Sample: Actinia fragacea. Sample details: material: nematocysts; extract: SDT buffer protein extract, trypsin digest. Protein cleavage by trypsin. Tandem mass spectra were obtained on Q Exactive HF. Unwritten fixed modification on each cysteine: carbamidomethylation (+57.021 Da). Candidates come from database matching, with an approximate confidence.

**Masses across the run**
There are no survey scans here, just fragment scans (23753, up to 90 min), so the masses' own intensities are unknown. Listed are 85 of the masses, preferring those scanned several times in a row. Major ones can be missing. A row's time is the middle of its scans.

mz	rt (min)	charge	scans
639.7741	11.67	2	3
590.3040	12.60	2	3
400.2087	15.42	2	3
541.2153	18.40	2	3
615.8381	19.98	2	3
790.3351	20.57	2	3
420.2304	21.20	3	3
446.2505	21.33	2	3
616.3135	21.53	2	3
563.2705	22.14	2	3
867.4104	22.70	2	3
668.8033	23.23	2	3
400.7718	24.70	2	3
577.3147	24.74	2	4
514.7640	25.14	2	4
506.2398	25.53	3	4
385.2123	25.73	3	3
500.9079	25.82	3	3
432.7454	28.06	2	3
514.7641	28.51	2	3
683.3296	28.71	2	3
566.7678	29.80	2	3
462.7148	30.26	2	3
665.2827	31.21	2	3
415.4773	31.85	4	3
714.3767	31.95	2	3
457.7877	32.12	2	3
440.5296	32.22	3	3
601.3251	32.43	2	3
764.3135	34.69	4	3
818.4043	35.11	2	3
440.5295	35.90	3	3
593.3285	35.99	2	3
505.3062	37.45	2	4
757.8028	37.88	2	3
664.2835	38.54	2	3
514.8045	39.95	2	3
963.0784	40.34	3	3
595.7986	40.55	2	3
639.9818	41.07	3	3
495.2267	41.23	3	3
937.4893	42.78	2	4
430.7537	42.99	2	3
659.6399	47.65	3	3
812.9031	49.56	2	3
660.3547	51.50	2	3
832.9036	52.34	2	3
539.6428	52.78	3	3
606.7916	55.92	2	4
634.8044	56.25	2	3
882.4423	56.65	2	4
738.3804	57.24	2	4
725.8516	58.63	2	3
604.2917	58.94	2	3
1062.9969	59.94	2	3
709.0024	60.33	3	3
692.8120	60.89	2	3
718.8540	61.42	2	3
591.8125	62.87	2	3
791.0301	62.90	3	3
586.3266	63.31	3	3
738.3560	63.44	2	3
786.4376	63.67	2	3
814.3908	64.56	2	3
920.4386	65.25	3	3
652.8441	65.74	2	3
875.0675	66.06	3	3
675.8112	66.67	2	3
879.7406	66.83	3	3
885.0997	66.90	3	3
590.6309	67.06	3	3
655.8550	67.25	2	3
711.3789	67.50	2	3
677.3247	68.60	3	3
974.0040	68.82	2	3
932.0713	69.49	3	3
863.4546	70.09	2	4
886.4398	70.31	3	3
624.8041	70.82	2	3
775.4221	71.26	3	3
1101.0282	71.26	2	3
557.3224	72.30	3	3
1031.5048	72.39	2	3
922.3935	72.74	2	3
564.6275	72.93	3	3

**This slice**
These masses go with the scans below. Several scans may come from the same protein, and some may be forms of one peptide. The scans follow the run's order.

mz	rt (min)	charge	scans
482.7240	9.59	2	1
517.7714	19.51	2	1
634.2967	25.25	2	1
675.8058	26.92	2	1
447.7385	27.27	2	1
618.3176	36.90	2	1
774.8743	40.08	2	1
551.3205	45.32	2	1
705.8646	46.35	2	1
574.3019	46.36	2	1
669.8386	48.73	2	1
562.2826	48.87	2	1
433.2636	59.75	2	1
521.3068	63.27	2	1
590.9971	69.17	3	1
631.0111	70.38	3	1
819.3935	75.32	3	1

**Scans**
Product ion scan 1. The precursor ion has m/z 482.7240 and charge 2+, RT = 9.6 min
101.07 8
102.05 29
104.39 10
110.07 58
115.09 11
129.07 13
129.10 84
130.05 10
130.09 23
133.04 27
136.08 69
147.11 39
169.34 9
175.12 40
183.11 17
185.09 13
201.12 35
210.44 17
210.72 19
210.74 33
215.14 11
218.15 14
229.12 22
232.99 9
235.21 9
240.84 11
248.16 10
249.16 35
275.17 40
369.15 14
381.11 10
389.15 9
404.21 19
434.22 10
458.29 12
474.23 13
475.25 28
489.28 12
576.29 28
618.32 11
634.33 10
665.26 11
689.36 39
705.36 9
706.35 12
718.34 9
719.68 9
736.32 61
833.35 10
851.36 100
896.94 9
Peaks accounted for: {"147.11": "y1 +K", "218.15": "y2 +A", "275.17": "y3 +G", "404.21": "y4 +E", "475.25": "y5 +A", "576.29": "y6 +T", "736.32": "y7 +C", "851.36": "y8 +D", "229.12": "b2 +ID", "389.15": "b3 +C", "129.10": "y1-H2O", "130.09": "y1-NH3", "833.35": "y8-H2O", "201.12": "a2", "102.05": "Imm-E", "133.04": "Imm-C(cam)"}
Peptide: IDCTAEGAK
Match confidence: 0.99

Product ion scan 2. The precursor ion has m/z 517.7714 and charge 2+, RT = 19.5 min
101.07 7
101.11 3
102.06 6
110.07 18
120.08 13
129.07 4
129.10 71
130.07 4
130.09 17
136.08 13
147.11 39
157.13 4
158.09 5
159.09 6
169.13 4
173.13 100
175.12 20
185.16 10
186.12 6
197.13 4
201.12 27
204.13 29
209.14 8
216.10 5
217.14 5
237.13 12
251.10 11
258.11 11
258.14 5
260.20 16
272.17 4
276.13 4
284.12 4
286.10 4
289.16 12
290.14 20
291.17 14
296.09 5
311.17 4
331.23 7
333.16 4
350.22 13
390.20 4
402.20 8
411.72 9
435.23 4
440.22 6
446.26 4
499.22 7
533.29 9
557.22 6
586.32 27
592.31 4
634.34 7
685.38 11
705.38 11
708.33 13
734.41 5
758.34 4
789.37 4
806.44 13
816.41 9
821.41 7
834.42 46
Peaks accounted for: {"147.11": "y1 +K", "260.20": "y2 +L", "331.23": "y3 +A", "446.26": "y4 +D", "533.29": "y5 +S", "634.34": "y6 +T", "705.38": "y7 +A", "834.42": "y8 +E", "201.12": "b2 +TV", "129.10": "y1-H2O", "130.09": "y1-NH3", "258.14": "y5-H2O++", "816.41": "y8-H2O", "173.13": "a2", "101.11": "Imm-K", "102.06": "Imm-E"}
Peptide: TVEATSDALK
Match confidence: 0.99

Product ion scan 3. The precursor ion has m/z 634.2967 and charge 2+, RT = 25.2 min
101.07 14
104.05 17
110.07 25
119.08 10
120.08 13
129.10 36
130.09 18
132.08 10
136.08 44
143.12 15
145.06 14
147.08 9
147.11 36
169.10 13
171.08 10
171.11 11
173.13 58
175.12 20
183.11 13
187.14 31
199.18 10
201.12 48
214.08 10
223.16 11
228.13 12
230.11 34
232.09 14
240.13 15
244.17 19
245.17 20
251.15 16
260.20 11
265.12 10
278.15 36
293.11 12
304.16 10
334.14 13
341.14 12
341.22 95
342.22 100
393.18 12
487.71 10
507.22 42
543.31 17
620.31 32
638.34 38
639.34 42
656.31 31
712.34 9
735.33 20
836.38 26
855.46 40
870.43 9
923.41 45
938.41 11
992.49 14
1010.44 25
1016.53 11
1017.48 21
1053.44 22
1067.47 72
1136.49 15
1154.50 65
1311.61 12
Peaks accounted for: {"147.11": "y1 +K", "278.15": "y2 +M", "393.18": "y3 +D", "507.22": "y4 +N", "620.31": "y5 +I", "735.33": "y6 +D", "836.38": "y7 +T", "923.41": "y8 +S", "1010.44": "y9 +S", "1067.47": "y10 +G", "1154.50": "y11 +S", "201.12": "b2 +LS", "129.10": "y1-H2O", "130.09": "y1-NH3", "1136.49": "y11-H2O", "183.11": "b2-H2O", "240.13": "b3-H2O", "173.13": "a2", "214.08": "int. SGS-H2O", "232.09": "int. SGS", "104.05": "Imm-M"}
Peptide: LSGSSTDINDMK
Match confidence: 0.99

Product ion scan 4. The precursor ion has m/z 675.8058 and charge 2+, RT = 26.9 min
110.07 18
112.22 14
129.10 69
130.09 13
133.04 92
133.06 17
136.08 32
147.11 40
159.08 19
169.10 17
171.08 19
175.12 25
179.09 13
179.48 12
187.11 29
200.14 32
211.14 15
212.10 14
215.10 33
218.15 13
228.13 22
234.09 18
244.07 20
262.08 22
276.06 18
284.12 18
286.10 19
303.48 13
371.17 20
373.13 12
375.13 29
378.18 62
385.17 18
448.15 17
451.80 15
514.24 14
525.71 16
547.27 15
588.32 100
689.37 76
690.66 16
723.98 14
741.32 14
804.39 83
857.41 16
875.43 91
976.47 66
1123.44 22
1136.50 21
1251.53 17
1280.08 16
Peaks accounted for: {"147.11": "y1 +K", "218.15": "y2 +A", "378.18": "y3 +C", "588.32": "y5 +PL", "689.37": "y6 +T", "804.39": "y7 +D", "875.43": "y8 +A", "976.47": "y9 +T", "1136.50": "y10 +C", "1251.53": "y11 +D", "215.10": "b2 +VD", "375.13": "b3 +C", "129.10": "y1-H2O", "130.09": "y1-NH3", "200.14": "y2-H2O", "857.41": "y8-H2O", "187.11": "a2", "211.14": "int. PL", "234.09": "int. CT-CO", "244.07": "int. CT-H2O", "262.08": "int. CT", "276.06": "int. DC", "371.17": "int. PLC", "385.17": "int. ADTP", "448.15": "int. DCTA", "133.04": "Imm-C(cam)"}
Peptide: VDCTADTPLCAK
Match confidence: 0.99

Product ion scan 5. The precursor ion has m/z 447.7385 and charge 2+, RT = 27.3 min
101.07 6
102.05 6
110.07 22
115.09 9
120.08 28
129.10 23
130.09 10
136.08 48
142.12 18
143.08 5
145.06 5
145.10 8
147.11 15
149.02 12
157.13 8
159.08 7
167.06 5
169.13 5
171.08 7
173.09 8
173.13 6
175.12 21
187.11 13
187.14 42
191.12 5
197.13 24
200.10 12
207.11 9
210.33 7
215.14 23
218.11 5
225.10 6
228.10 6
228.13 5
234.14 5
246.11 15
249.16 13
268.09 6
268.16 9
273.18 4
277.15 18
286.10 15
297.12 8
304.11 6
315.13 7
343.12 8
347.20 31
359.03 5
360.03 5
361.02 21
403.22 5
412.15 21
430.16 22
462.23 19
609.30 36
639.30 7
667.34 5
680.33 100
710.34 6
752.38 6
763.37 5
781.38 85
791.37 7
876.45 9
Peaks accounted for: {"175.12": "y1 +R", "347.20": "y3 +AT", "462.23": "y4 +D", "609.30": "y5 +F", "680.33": "y6 +A", "781.38": "y7 +T", "215.14": "b2 +IT", "763.37": "y7-H2O", "197.13": "b2-H2O", "268.16": "b3-H2O", "187.14": "a2", "145.10": "int. TA-CO", "173.09": "int. TA", "120.08": "Imm-F"}
Peptide: ITAFDATR
Match confidence: 0.99

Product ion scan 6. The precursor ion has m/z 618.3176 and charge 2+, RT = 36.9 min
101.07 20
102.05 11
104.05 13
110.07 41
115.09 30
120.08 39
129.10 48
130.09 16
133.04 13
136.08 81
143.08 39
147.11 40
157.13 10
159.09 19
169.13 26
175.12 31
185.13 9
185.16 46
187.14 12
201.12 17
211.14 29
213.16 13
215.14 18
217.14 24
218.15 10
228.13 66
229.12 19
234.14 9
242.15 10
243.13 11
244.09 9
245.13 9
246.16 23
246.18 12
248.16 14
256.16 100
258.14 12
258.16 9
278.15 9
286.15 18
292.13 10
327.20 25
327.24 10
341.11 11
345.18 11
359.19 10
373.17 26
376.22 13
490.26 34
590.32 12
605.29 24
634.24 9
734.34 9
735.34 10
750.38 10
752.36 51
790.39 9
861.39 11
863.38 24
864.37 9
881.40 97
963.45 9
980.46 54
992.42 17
Peaks accounted for: {"147.11": "y1 +K", "248.16": "y2 +T", "376.22": "y3 +Q", "490.26": "y4 +N", "605.29": "y5 +D", "752.36": "y6 +F", "881.40": "y7 +E", "980.46": "y8 +V", "143.08": "b2 +AA", "256.16": "b3 +L", "129.10": "y1-H2O", "130.09": "y1-NH3", "359.19": "y3-NH3", "734.34": "y6-H2O", "863.38": "y7-H2O", "864.37": "y7-NH3", "963.45": "y8-NH3", "115.09": "a2", "157.13": "int. AL-CO", "185.13": "int. AL", "185.16": "int. LV-CO", "201.12": "int. VE-CO", "213.16": "int. LV", "229.12": "int. VE", "101.07": "Imm-Q", "102.05": "Imm-E", "120.08": "Imm-F"}
Peptide: AALVEFDNQTK
Match confidence: 0.99

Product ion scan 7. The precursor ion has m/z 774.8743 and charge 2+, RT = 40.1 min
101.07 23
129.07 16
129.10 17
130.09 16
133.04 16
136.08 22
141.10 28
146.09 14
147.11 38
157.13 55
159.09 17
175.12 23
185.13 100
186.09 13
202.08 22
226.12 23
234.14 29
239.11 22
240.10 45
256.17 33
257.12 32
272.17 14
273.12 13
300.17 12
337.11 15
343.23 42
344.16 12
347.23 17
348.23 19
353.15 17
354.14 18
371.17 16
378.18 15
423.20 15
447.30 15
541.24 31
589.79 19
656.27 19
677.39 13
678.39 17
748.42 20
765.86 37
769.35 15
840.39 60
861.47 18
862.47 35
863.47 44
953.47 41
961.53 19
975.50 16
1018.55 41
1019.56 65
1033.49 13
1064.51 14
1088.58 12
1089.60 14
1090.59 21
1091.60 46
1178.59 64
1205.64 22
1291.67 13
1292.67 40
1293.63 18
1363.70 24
Peaks accounted for: {"147.11": "y1 +K", "378.18": "y3 +CA", "541.24": "y4 +Y", "656.27": "y5 +D", "769.35": "y6 +L", "840.39": "y7 +A", "953.47": "y8 +L", "1178.59": "y10 +PQ", "589.79": "y10++", "257.12": "b2 +QQ", "371.17": "b3 +N", "129.10": "y1-H2O", "130.09": "y1-NH3", "1064.51": "y9-NH3", "239.11": "b2-H2O", "240.10": "b2-NH3", "353.15": "b3-H2O", "354.14": "b3-NH3", "101.07": "a1", "133.04": "Imm-C(cam)", "136.08": "Imm-Y"}
Peptide: QQNPQLALDYCAK
Match confidence: 0.99

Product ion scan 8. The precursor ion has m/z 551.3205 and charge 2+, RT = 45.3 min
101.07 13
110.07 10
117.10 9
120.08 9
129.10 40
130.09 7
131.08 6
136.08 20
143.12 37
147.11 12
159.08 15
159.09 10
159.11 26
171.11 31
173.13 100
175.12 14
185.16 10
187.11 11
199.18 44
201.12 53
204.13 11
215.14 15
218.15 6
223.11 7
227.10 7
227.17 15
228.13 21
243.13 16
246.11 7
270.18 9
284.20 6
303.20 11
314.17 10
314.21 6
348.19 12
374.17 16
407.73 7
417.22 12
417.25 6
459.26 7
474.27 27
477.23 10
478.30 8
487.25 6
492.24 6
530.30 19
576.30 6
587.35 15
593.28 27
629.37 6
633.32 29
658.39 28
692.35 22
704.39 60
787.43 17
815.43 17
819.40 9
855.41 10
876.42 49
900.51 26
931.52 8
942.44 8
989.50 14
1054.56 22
Peaks accounted for: {"147.11": "y1 +K", "218.15": "y2 +A", "478.30": "y4 +FI", "704.39": "y6 +PE", "931.52": "y8 +VQ", "171.11": "b2 +GI", "270.18": "b3 +V", "129.10": "y1-H2O", "130.09": "y1-NH3", "201.12": "y2-NH3", "314.21": "y3-NH3", "815.43": "y7-NH3", "407.73": "y7-H2O++", "143.12": "a2", "374.17": "int. PEF", "487.25": "int. PEFI", "101.07": "Imm-Q", "120.08": "Imm-F"}
Peptide: GIVQPEFIAK
Match confidence: 0.99

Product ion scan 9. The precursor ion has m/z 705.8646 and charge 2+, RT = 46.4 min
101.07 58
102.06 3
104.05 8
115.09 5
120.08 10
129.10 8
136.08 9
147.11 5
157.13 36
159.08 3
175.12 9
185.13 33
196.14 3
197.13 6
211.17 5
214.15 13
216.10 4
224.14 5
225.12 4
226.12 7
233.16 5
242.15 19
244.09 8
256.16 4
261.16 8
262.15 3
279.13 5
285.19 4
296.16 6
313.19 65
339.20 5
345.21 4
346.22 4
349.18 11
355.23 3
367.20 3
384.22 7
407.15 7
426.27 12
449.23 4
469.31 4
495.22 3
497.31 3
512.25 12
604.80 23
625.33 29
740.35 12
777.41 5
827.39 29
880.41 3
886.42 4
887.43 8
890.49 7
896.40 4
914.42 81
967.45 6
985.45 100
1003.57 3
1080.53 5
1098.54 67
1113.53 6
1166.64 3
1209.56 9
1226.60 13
Peaks accounted for: {"147.11": "y1 +K", "261.16": "y2 +N", "449.23": "y4 +ST", "777.41": "y7 +SLQ", "890.49": "y8 +L", "1003.57": "y9 +I", "1166.64": "y10 +Y", "244.09": "b2 +NE", "407.15": "b3 +Y", "129.10": "y1-H2O", "216.10": "a2", "101.07": "Imm-Q", "102.06": "Imm-E", "136.08": "Imm-Y"}
Peptide: NEYILSLQSTNK with an M+1 precursor
Match confidence: 0.70

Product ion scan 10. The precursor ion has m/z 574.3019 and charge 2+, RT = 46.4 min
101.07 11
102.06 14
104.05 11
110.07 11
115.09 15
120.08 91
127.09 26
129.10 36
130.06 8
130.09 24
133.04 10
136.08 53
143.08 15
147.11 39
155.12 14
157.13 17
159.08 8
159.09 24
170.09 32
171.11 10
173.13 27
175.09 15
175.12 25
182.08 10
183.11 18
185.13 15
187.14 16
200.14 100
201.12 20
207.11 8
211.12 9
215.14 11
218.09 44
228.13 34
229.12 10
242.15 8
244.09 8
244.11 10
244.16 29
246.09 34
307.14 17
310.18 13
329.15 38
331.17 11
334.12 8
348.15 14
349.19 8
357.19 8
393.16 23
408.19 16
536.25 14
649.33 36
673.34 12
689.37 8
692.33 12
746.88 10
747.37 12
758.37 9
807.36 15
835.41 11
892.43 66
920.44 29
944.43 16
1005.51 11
Peaks accounted for: {"147.11": "y1 +K", "307.14": "y2 +C", "408.19": "y3 +T", "536.25": "y4 +Q", "649.33": "y5 +L", "835.41": "y6 +W", "892.43": "y7 +G", "1005.51": "y8 +I", "143.08": "b2 +AA", "129.10": "y1-H2O", "130.09": "y1-NH3", "115.09": "a2", "242.15": "int. AIG", "357.19": "int. IGW", "101.07": "Imm-Q", "133.04": "Imm-C(cam)", "159.09": "Imm-W"}
Peptide: AAIGWLQTCK
Match confidence: 0.99

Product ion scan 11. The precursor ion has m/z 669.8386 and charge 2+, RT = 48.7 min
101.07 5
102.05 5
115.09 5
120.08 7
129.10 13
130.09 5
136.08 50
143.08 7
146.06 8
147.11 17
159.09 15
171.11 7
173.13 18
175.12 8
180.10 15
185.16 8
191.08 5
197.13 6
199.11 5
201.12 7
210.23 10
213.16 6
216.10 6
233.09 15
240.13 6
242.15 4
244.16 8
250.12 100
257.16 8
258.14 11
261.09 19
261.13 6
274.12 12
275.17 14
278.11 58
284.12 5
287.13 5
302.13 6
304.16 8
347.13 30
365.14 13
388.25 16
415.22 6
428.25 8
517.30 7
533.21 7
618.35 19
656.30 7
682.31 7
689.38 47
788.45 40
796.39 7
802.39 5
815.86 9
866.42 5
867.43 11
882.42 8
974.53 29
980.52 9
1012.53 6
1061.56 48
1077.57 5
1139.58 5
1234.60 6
Peaks accounted for: {"147.11": "y1 +K", "275.17": "y2 +Q", "388.25": "y3 +I", "517.30": "y4 +E", "618.35": "y5 +T", "689.38": "y6 +A", "788.45": "y7 +V", "974.53": "y8 +W", "1061.56": "y9 +S", "278.11": "b2 +NY", "365.14": "b3 +S", "129.10": "y1-H2O", "130.09": "y1-NH3", "257.16": "y2-H2O", "258.14": "y2-NH3", "261.09": "b2-NH3", "347.13": "b3-H2O", "533.21": "b4-H2O", "250.12": "a2", "171.11": "int. VA", "242.15": "int. IQ", "274.12": "int. SW", "284.12": "int. ATE-H2O", "302.13": "int. ATE", "415.22": "int. ATEI", "101.07": "Imm-Q", "102.05": "Imm-E", "136.08": "Imm-Y", "159.09": "Imm-W"}
Peptide: NYSWVATEIQK
Match confidence: 0.99

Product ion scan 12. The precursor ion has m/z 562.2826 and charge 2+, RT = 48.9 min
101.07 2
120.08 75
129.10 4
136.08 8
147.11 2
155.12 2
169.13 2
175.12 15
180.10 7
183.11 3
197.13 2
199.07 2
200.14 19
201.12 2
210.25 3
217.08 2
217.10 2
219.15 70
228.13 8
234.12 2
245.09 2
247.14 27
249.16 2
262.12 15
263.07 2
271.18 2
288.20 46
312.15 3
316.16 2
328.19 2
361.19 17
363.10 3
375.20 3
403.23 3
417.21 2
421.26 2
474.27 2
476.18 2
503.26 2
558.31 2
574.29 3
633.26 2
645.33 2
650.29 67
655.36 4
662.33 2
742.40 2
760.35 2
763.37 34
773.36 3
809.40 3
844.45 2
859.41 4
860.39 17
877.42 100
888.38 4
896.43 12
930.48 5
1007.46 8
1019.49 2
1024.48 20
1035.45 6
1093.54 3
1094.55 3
Peaks accounted for: {"175.12": "y1 +R", "288.20": "y2 +L", "403.23": "y3 +D", "650.29": "y5 +SC", "763.37": "y6 +L", "877.42": "y7 +N", "1024.48": "y8 +F", "247.14": "b2 +VF", "361.19": "b3 +N", "474.27": "b4 +L", "271.18": "y2-NH3", "633.26": "y5-NH3", "859.41": "y7-H2O", "860.39": "y7-NH3", "1007.46": "y8-NH3", "219.15": "a2", "183.11": "int. LS-H2O", "200.14": "int. NL-CO", "201.12": "int. LS", "228.13": "int. NL", "234.12": "int. FN-CO", "262.12": "int. FN", "363.10": "int. SCD", "375.20": "int. FNL", "476.18": "int. LSCD", "120.08": "Imm-F"}
Peptide: VFNLSCDLR
Match confidence: 0.99

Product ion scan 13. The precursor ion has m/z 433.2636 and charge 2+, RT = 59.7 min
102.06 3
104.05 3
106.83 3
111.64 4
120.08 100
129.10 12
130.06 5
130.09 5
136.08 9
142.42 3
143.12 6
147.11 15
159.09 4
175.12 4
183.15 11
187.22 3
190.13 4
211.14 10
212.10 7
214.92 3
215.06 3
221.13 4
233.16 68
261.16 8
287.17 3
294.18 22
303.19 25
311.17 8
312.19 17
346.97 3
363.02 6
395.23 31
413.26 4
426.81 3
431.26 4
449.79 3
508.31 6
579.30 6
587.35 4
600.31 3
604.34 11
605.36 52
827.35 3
Peaks accounted for: {"147.11": "y1 +K", "294.18": "y2 +F", "395.23": "y3 +T", "508.31": "y4 +I", "605.36": "y5 +P", "303.19": "y5++", "261.16": "b2 +LF", "129.10": "y1-H2O", "130.09": "y1-NH3", "587.35": "y5-H2O", "233.16": "a2", "183.15": "int. PI-CO", "211.14": "int. PI", "312.19": "int. PIT", "120.08": "Imm-F"}
Peptide: LFPITFK
Match confidence: 0.99

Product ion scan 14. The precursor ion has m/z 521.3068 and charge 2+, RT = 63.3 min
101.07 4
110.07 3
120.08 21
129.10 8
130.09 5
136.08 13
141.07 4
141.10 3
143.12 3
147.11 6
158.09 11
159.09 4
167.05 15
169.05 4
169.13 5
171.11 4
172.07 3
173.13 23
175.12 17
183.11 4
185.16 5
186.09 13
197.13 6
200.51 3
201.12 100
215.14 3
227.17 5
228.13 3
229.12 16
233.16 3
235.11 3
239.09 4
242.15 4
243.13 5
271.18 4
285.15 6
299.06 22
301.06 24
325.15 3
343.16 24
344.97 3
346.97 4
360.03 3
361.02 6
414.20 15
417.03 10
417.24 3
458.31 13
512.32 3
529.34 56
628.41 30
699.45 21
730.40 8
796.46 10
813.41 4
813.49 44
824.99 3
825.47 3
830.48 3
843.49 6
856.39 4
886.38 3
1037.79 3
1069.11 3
Peaks accounted for: {"175.12": "y1 +R", "458.31": "y4 +GLL", "529.34": "y5 +A", "628.41": "y6 +V", "699.45": "y7 +A", "813.49": "y8 +N", "229.12": "b2 +DI", "343.16": "b3 +N", "414.20": "b4 +A", "158.09": "y1-NH3", "271.18": "y2-NH3", "512.32": "y5-NH3", "796.46": "y8-NH3", "325.15": "b3-H2O", "201.12": "a2", "143.12": "int. AV-CO", "171.11": "int. AV", "186.09": "int. NA", "227.17": "int. LL", "228.13": "int. IN", "242.15": "int. AVA", "285.15": "int. NAV"}
Peptide: DINAVAGLLR
Match confidence: 0.99

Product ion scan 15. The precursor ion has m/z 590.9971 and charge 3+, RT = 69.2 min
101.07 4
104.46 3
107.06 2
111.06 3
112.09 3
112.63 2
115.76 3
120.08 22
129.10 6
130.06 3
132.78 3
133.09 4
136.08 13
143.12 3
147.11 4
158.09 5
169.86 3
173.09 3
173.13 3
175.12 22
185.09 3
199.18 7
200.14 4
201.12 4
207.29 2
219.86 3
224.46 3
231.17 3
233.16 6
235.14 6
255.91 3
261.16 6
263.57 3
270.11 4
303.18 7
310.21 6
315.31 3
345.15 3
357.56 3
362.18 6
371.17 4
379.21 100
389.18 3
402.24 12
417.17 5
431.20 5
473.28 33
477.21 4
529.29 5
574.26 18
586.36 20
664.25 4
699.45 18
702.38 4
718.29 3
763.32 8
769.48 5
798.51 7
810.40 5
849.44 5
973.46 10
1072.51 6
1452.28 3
Peaks accounted for: {"175.12": "y1 +R", "303.18": "y3 +AG", "402.24": "y4 +V", "473.28": "y5 +A", "586.36": "y6 +I", "699.45": "y7 +I", "798.51": "y8 +V", "763.32": "b7", "973.46": "b9 +PL", "1072.51": "b10 +V", "158.09": "y1-NH3", "235.14": "a2", "310.21": "int. PLV", "101.07": "Imm-Q", "112.09": "Imm-R-NH3", "136.08": "Imm-Y"}
Peptide: VYEGQGEPLVIIAVAGR
Match confidence: 0.99

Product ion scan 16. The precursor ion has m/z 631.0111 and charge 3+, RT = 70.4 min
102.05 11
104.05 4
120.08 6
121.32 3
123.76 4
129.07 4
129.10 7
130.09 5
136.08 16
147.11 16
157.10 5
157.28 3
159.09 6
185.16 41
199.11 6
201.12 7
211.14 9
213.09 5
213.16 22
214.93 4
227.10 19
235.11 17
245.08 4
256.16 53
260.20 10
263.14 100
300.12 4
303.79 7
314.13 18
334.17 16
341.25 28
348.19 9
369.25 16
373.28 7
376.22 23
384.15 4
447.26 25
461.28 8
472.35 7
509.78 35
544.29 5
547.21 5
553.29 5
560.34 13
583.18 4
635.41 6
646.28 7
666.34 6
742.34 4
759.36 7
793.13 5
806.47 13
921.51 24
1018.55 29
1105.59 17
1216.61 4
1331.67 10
Peaks accounted for: {"147.11": "y1 +K", "260.20": "y2 +L", "373.28": "y3 +L", "472.35": "y4 +V", "635.41": "y5 +Y", "806.47": "y7 +GN", "921.51": "y8 +D", "1018.55": "y9 +P", "509.78": "y9++", "1105.59": "y10 +S", "553.29": "y10++", "1331.67": "y12 +PE", "666.34": "y12++", "213.16": "b2 +IV", "376.22": "b3 +Y", "447.26": "b4 +A", "560.34": "b5 +L", "129.10": "y1-H2O", "130.09": "y1-NH3", "544.29": "y10-H2O++", "1216.61": "y11-H2O", "185.16": "a2", "199.11": "int. PE-CO", "211.14": "int. LP", "213.09": "int. PD", "227.10": "int. PE", "235.11": "int. YA", "263.14": "int. VY", "300.12": "int. SPD", "314.13": "int. PES", "334.17": "int. VYA", "348.19": "int. YAL", "384.15": "int. PDGN", "547.21": "int. PDGNY", "646.28": "int. PDGNYV", "102.05": "Imm-E", "136.08": "Imm-Y"}
Peptide: IVYALPESPDGNYVLLK
Match confidence: 0.99

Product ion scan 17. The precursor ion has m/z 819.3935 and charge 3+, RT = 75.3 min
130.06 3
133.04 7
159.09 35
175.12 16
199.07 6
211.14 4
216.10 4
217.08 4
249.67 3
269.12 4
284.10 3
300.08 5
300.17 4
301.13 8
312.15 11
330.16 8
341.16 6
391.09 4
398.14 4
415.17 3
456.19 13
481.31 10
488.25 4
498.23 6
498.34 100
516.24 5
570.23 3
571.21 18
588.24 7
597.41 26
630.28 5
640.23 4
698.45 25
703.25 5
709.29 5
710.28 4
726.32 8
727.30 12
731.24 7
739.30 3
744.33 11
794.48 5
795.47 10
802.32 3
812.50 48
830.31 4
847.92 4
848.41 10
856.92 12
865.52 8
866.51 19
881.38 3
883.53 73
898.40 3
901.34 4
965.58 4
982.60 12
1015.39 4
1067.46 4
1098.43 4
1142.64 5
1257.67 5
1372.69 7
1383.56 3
Peaks accounted for: {"175.12": "y1 +R", "498.34": "y4 +PLI", "249.67": "y4++", "597.41": "y5 +V", "698.45": "y6 +T", "812.50": "y7 +N", "883.53": "y8 +A", "982.60": "y9 +V", "1142.64": "y10 +C", "1257.67": "y11 +D", "1372.69": "y12 +D", "856.92": "y15++ +PGW", "217.08": "b2 +ES", "330.16": "b3 +L", "516.24": "b4 +W", "630.28": "b5 +N", "744.33": "b6 +N", "898.40": "b8 +PG", "481.31": "y4-NH3", "794.48": "y7-H2O", "795.47": "y7-NH3", "865.52": "y8-H2O", "866.51": "y8-NH3", "965.58": "y9-NH3", "847.92": "y15-H2O++", "848.41": "y15-NH3++", "199.07": "b2-H2O", "312.15": "b3-H2O", "498.23": "b4-H2O", "726.32": "b6-H2O", "727.30": "b6-NH3", "881.38": "b8-NH3", "1067.46": "b9-NH3", "488.25": "a4", "211.14": "int. PL", "216.10": "int. NT", "269.12": "int. NPG", "300.17": "int. LW", "301.13": "int. WN", "341.16": "int. PGW", "391.09": "int. DDC", "415.17": "int. WNN", "456.19": "int. PGWD", "571.21": "int. PGWDD", "731.24": "int. PGWDDC", "133.04": "Imm-C(cam)", "159.09": "Imm-W"}
Peptide: ESLWNNPGWDDCVANTVPLIR
Match confidence: 0.99

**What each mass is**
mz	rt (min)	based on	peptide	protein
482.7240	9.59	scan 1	IDCTAEGAK	Thioredoxin domain-containing protein 5-like (A0A6P8IFN5)
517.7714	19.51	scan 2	TVEATSDALK	SLIT-ROBO Rho GTPase-activating protein 1-like (A0A6P8IB07)
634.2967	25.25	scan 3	LSGSSTDINDMK	SLIT-ROBO Rho GTPase-activating protein 1-like (A0A6P8IB07)
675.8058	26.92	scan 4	VDCTADTPLCAK	Thioredoxin domain-containing protein 5-like (A0A6P8IFN5)
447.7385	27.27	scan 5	ITAFDATR	Multifunctional protein ADE2-like (A0A6P8HPG3)
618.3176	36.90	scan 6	AALVEFDNQTK	SLIT-ROBO Rho GTPase-activating protein 1-like (A0A6P8IB07)
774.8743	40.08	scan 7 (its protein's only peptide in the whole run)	QQNPQLALDYCAK	Uncharacterized protein LOC116294899 (A0A6P8HT91) (rests on one peptide)
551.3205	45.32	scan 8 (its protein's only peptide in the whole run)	GIVQPEFIAK	15-hydroxyprostaglandin dehydrogenase [NAD(+)] (A0A6P8H836) (rests on one peptide)
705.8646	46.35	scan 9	NEYILSLQSTNK with an M+1 precursor (uncertain)	SLIT-ROBO Rho GTPase-activating protein 1-like (A0A6P8IB07), if the peptide is right
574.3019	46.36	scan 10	AAIGWLQTCK	E3 ubiquitin-protein ligase UBR4-like isoform X1 (A0A6P8IBW8)
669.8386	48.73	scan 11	NYSWVATEIQK	Multifunctional protein ADE2-like (A0A6P8HPG3)
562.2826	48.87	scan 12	VFNLSCDLR	Multifunctional protein ADE2-like (A0A6P8HPG3)
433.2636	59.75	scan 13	LFPITFK	E3 ubiquitin-protein ligase UBR4-like isoform X1 (A0A6P8IBW8)
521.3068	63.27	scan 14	DINAVAGLLR	SLIT-ROBO Rho GTPase-activating protein 1-like (A0A6P8IB07)
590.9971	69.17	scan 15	VYEGQGEPLVIIAVAGR	Multifunctional protein ADE2-like (A0A6P8HPG3)
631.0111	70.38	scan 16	IVYALPESPDGNYVLLK	Multifunctional protein ADE2-like (A0A6P8HPG3)
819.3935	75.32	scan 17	ESLWNNPGWDDCVANTVPLIR	Protein NipSnap homolog 1-like (A0A6P8HWA2)

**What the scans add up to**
- Scans 1 and 4: 2 peptides of Thioredoxin domain-containing protein 5-like (LOC116300722, A0A6P8IFN5, Actinia tenebrosa). These scans cover residues 80-91 and 198-206 of its 398 residues.
- Scans 2, 3, 6 and 14: 4 peptides of SLIT-ROBO Rho GTPase-activating protein 1-like (LOC116297767, A0A6P8IB07, Actinia tenebrosa). These scans cover residues 10-20, 354-363, 513-524 and 542-551 of its 1031 residues. Scan 9 may belong here too.
- Scans 5, 11, 12, 15 and 16: 5 peptides of Multifunctional protein ADE2-like (LOC116293642, A0A6P8HPG3, Actinia tenebrosa). These scans cover residues 25-41, 46-53, 257-267, 298-306 and 323-339 of its 432 residues.
- Scans 10 and 13: 2 peptides of E3 ubiquitin-protein ligase UBR4-like isoform X1 (LOC116298689, A0A6P8IBW8, Actinia tenebrosa). These scans cover residues 1554-1563 and 2165-2171 of its 2693 residues.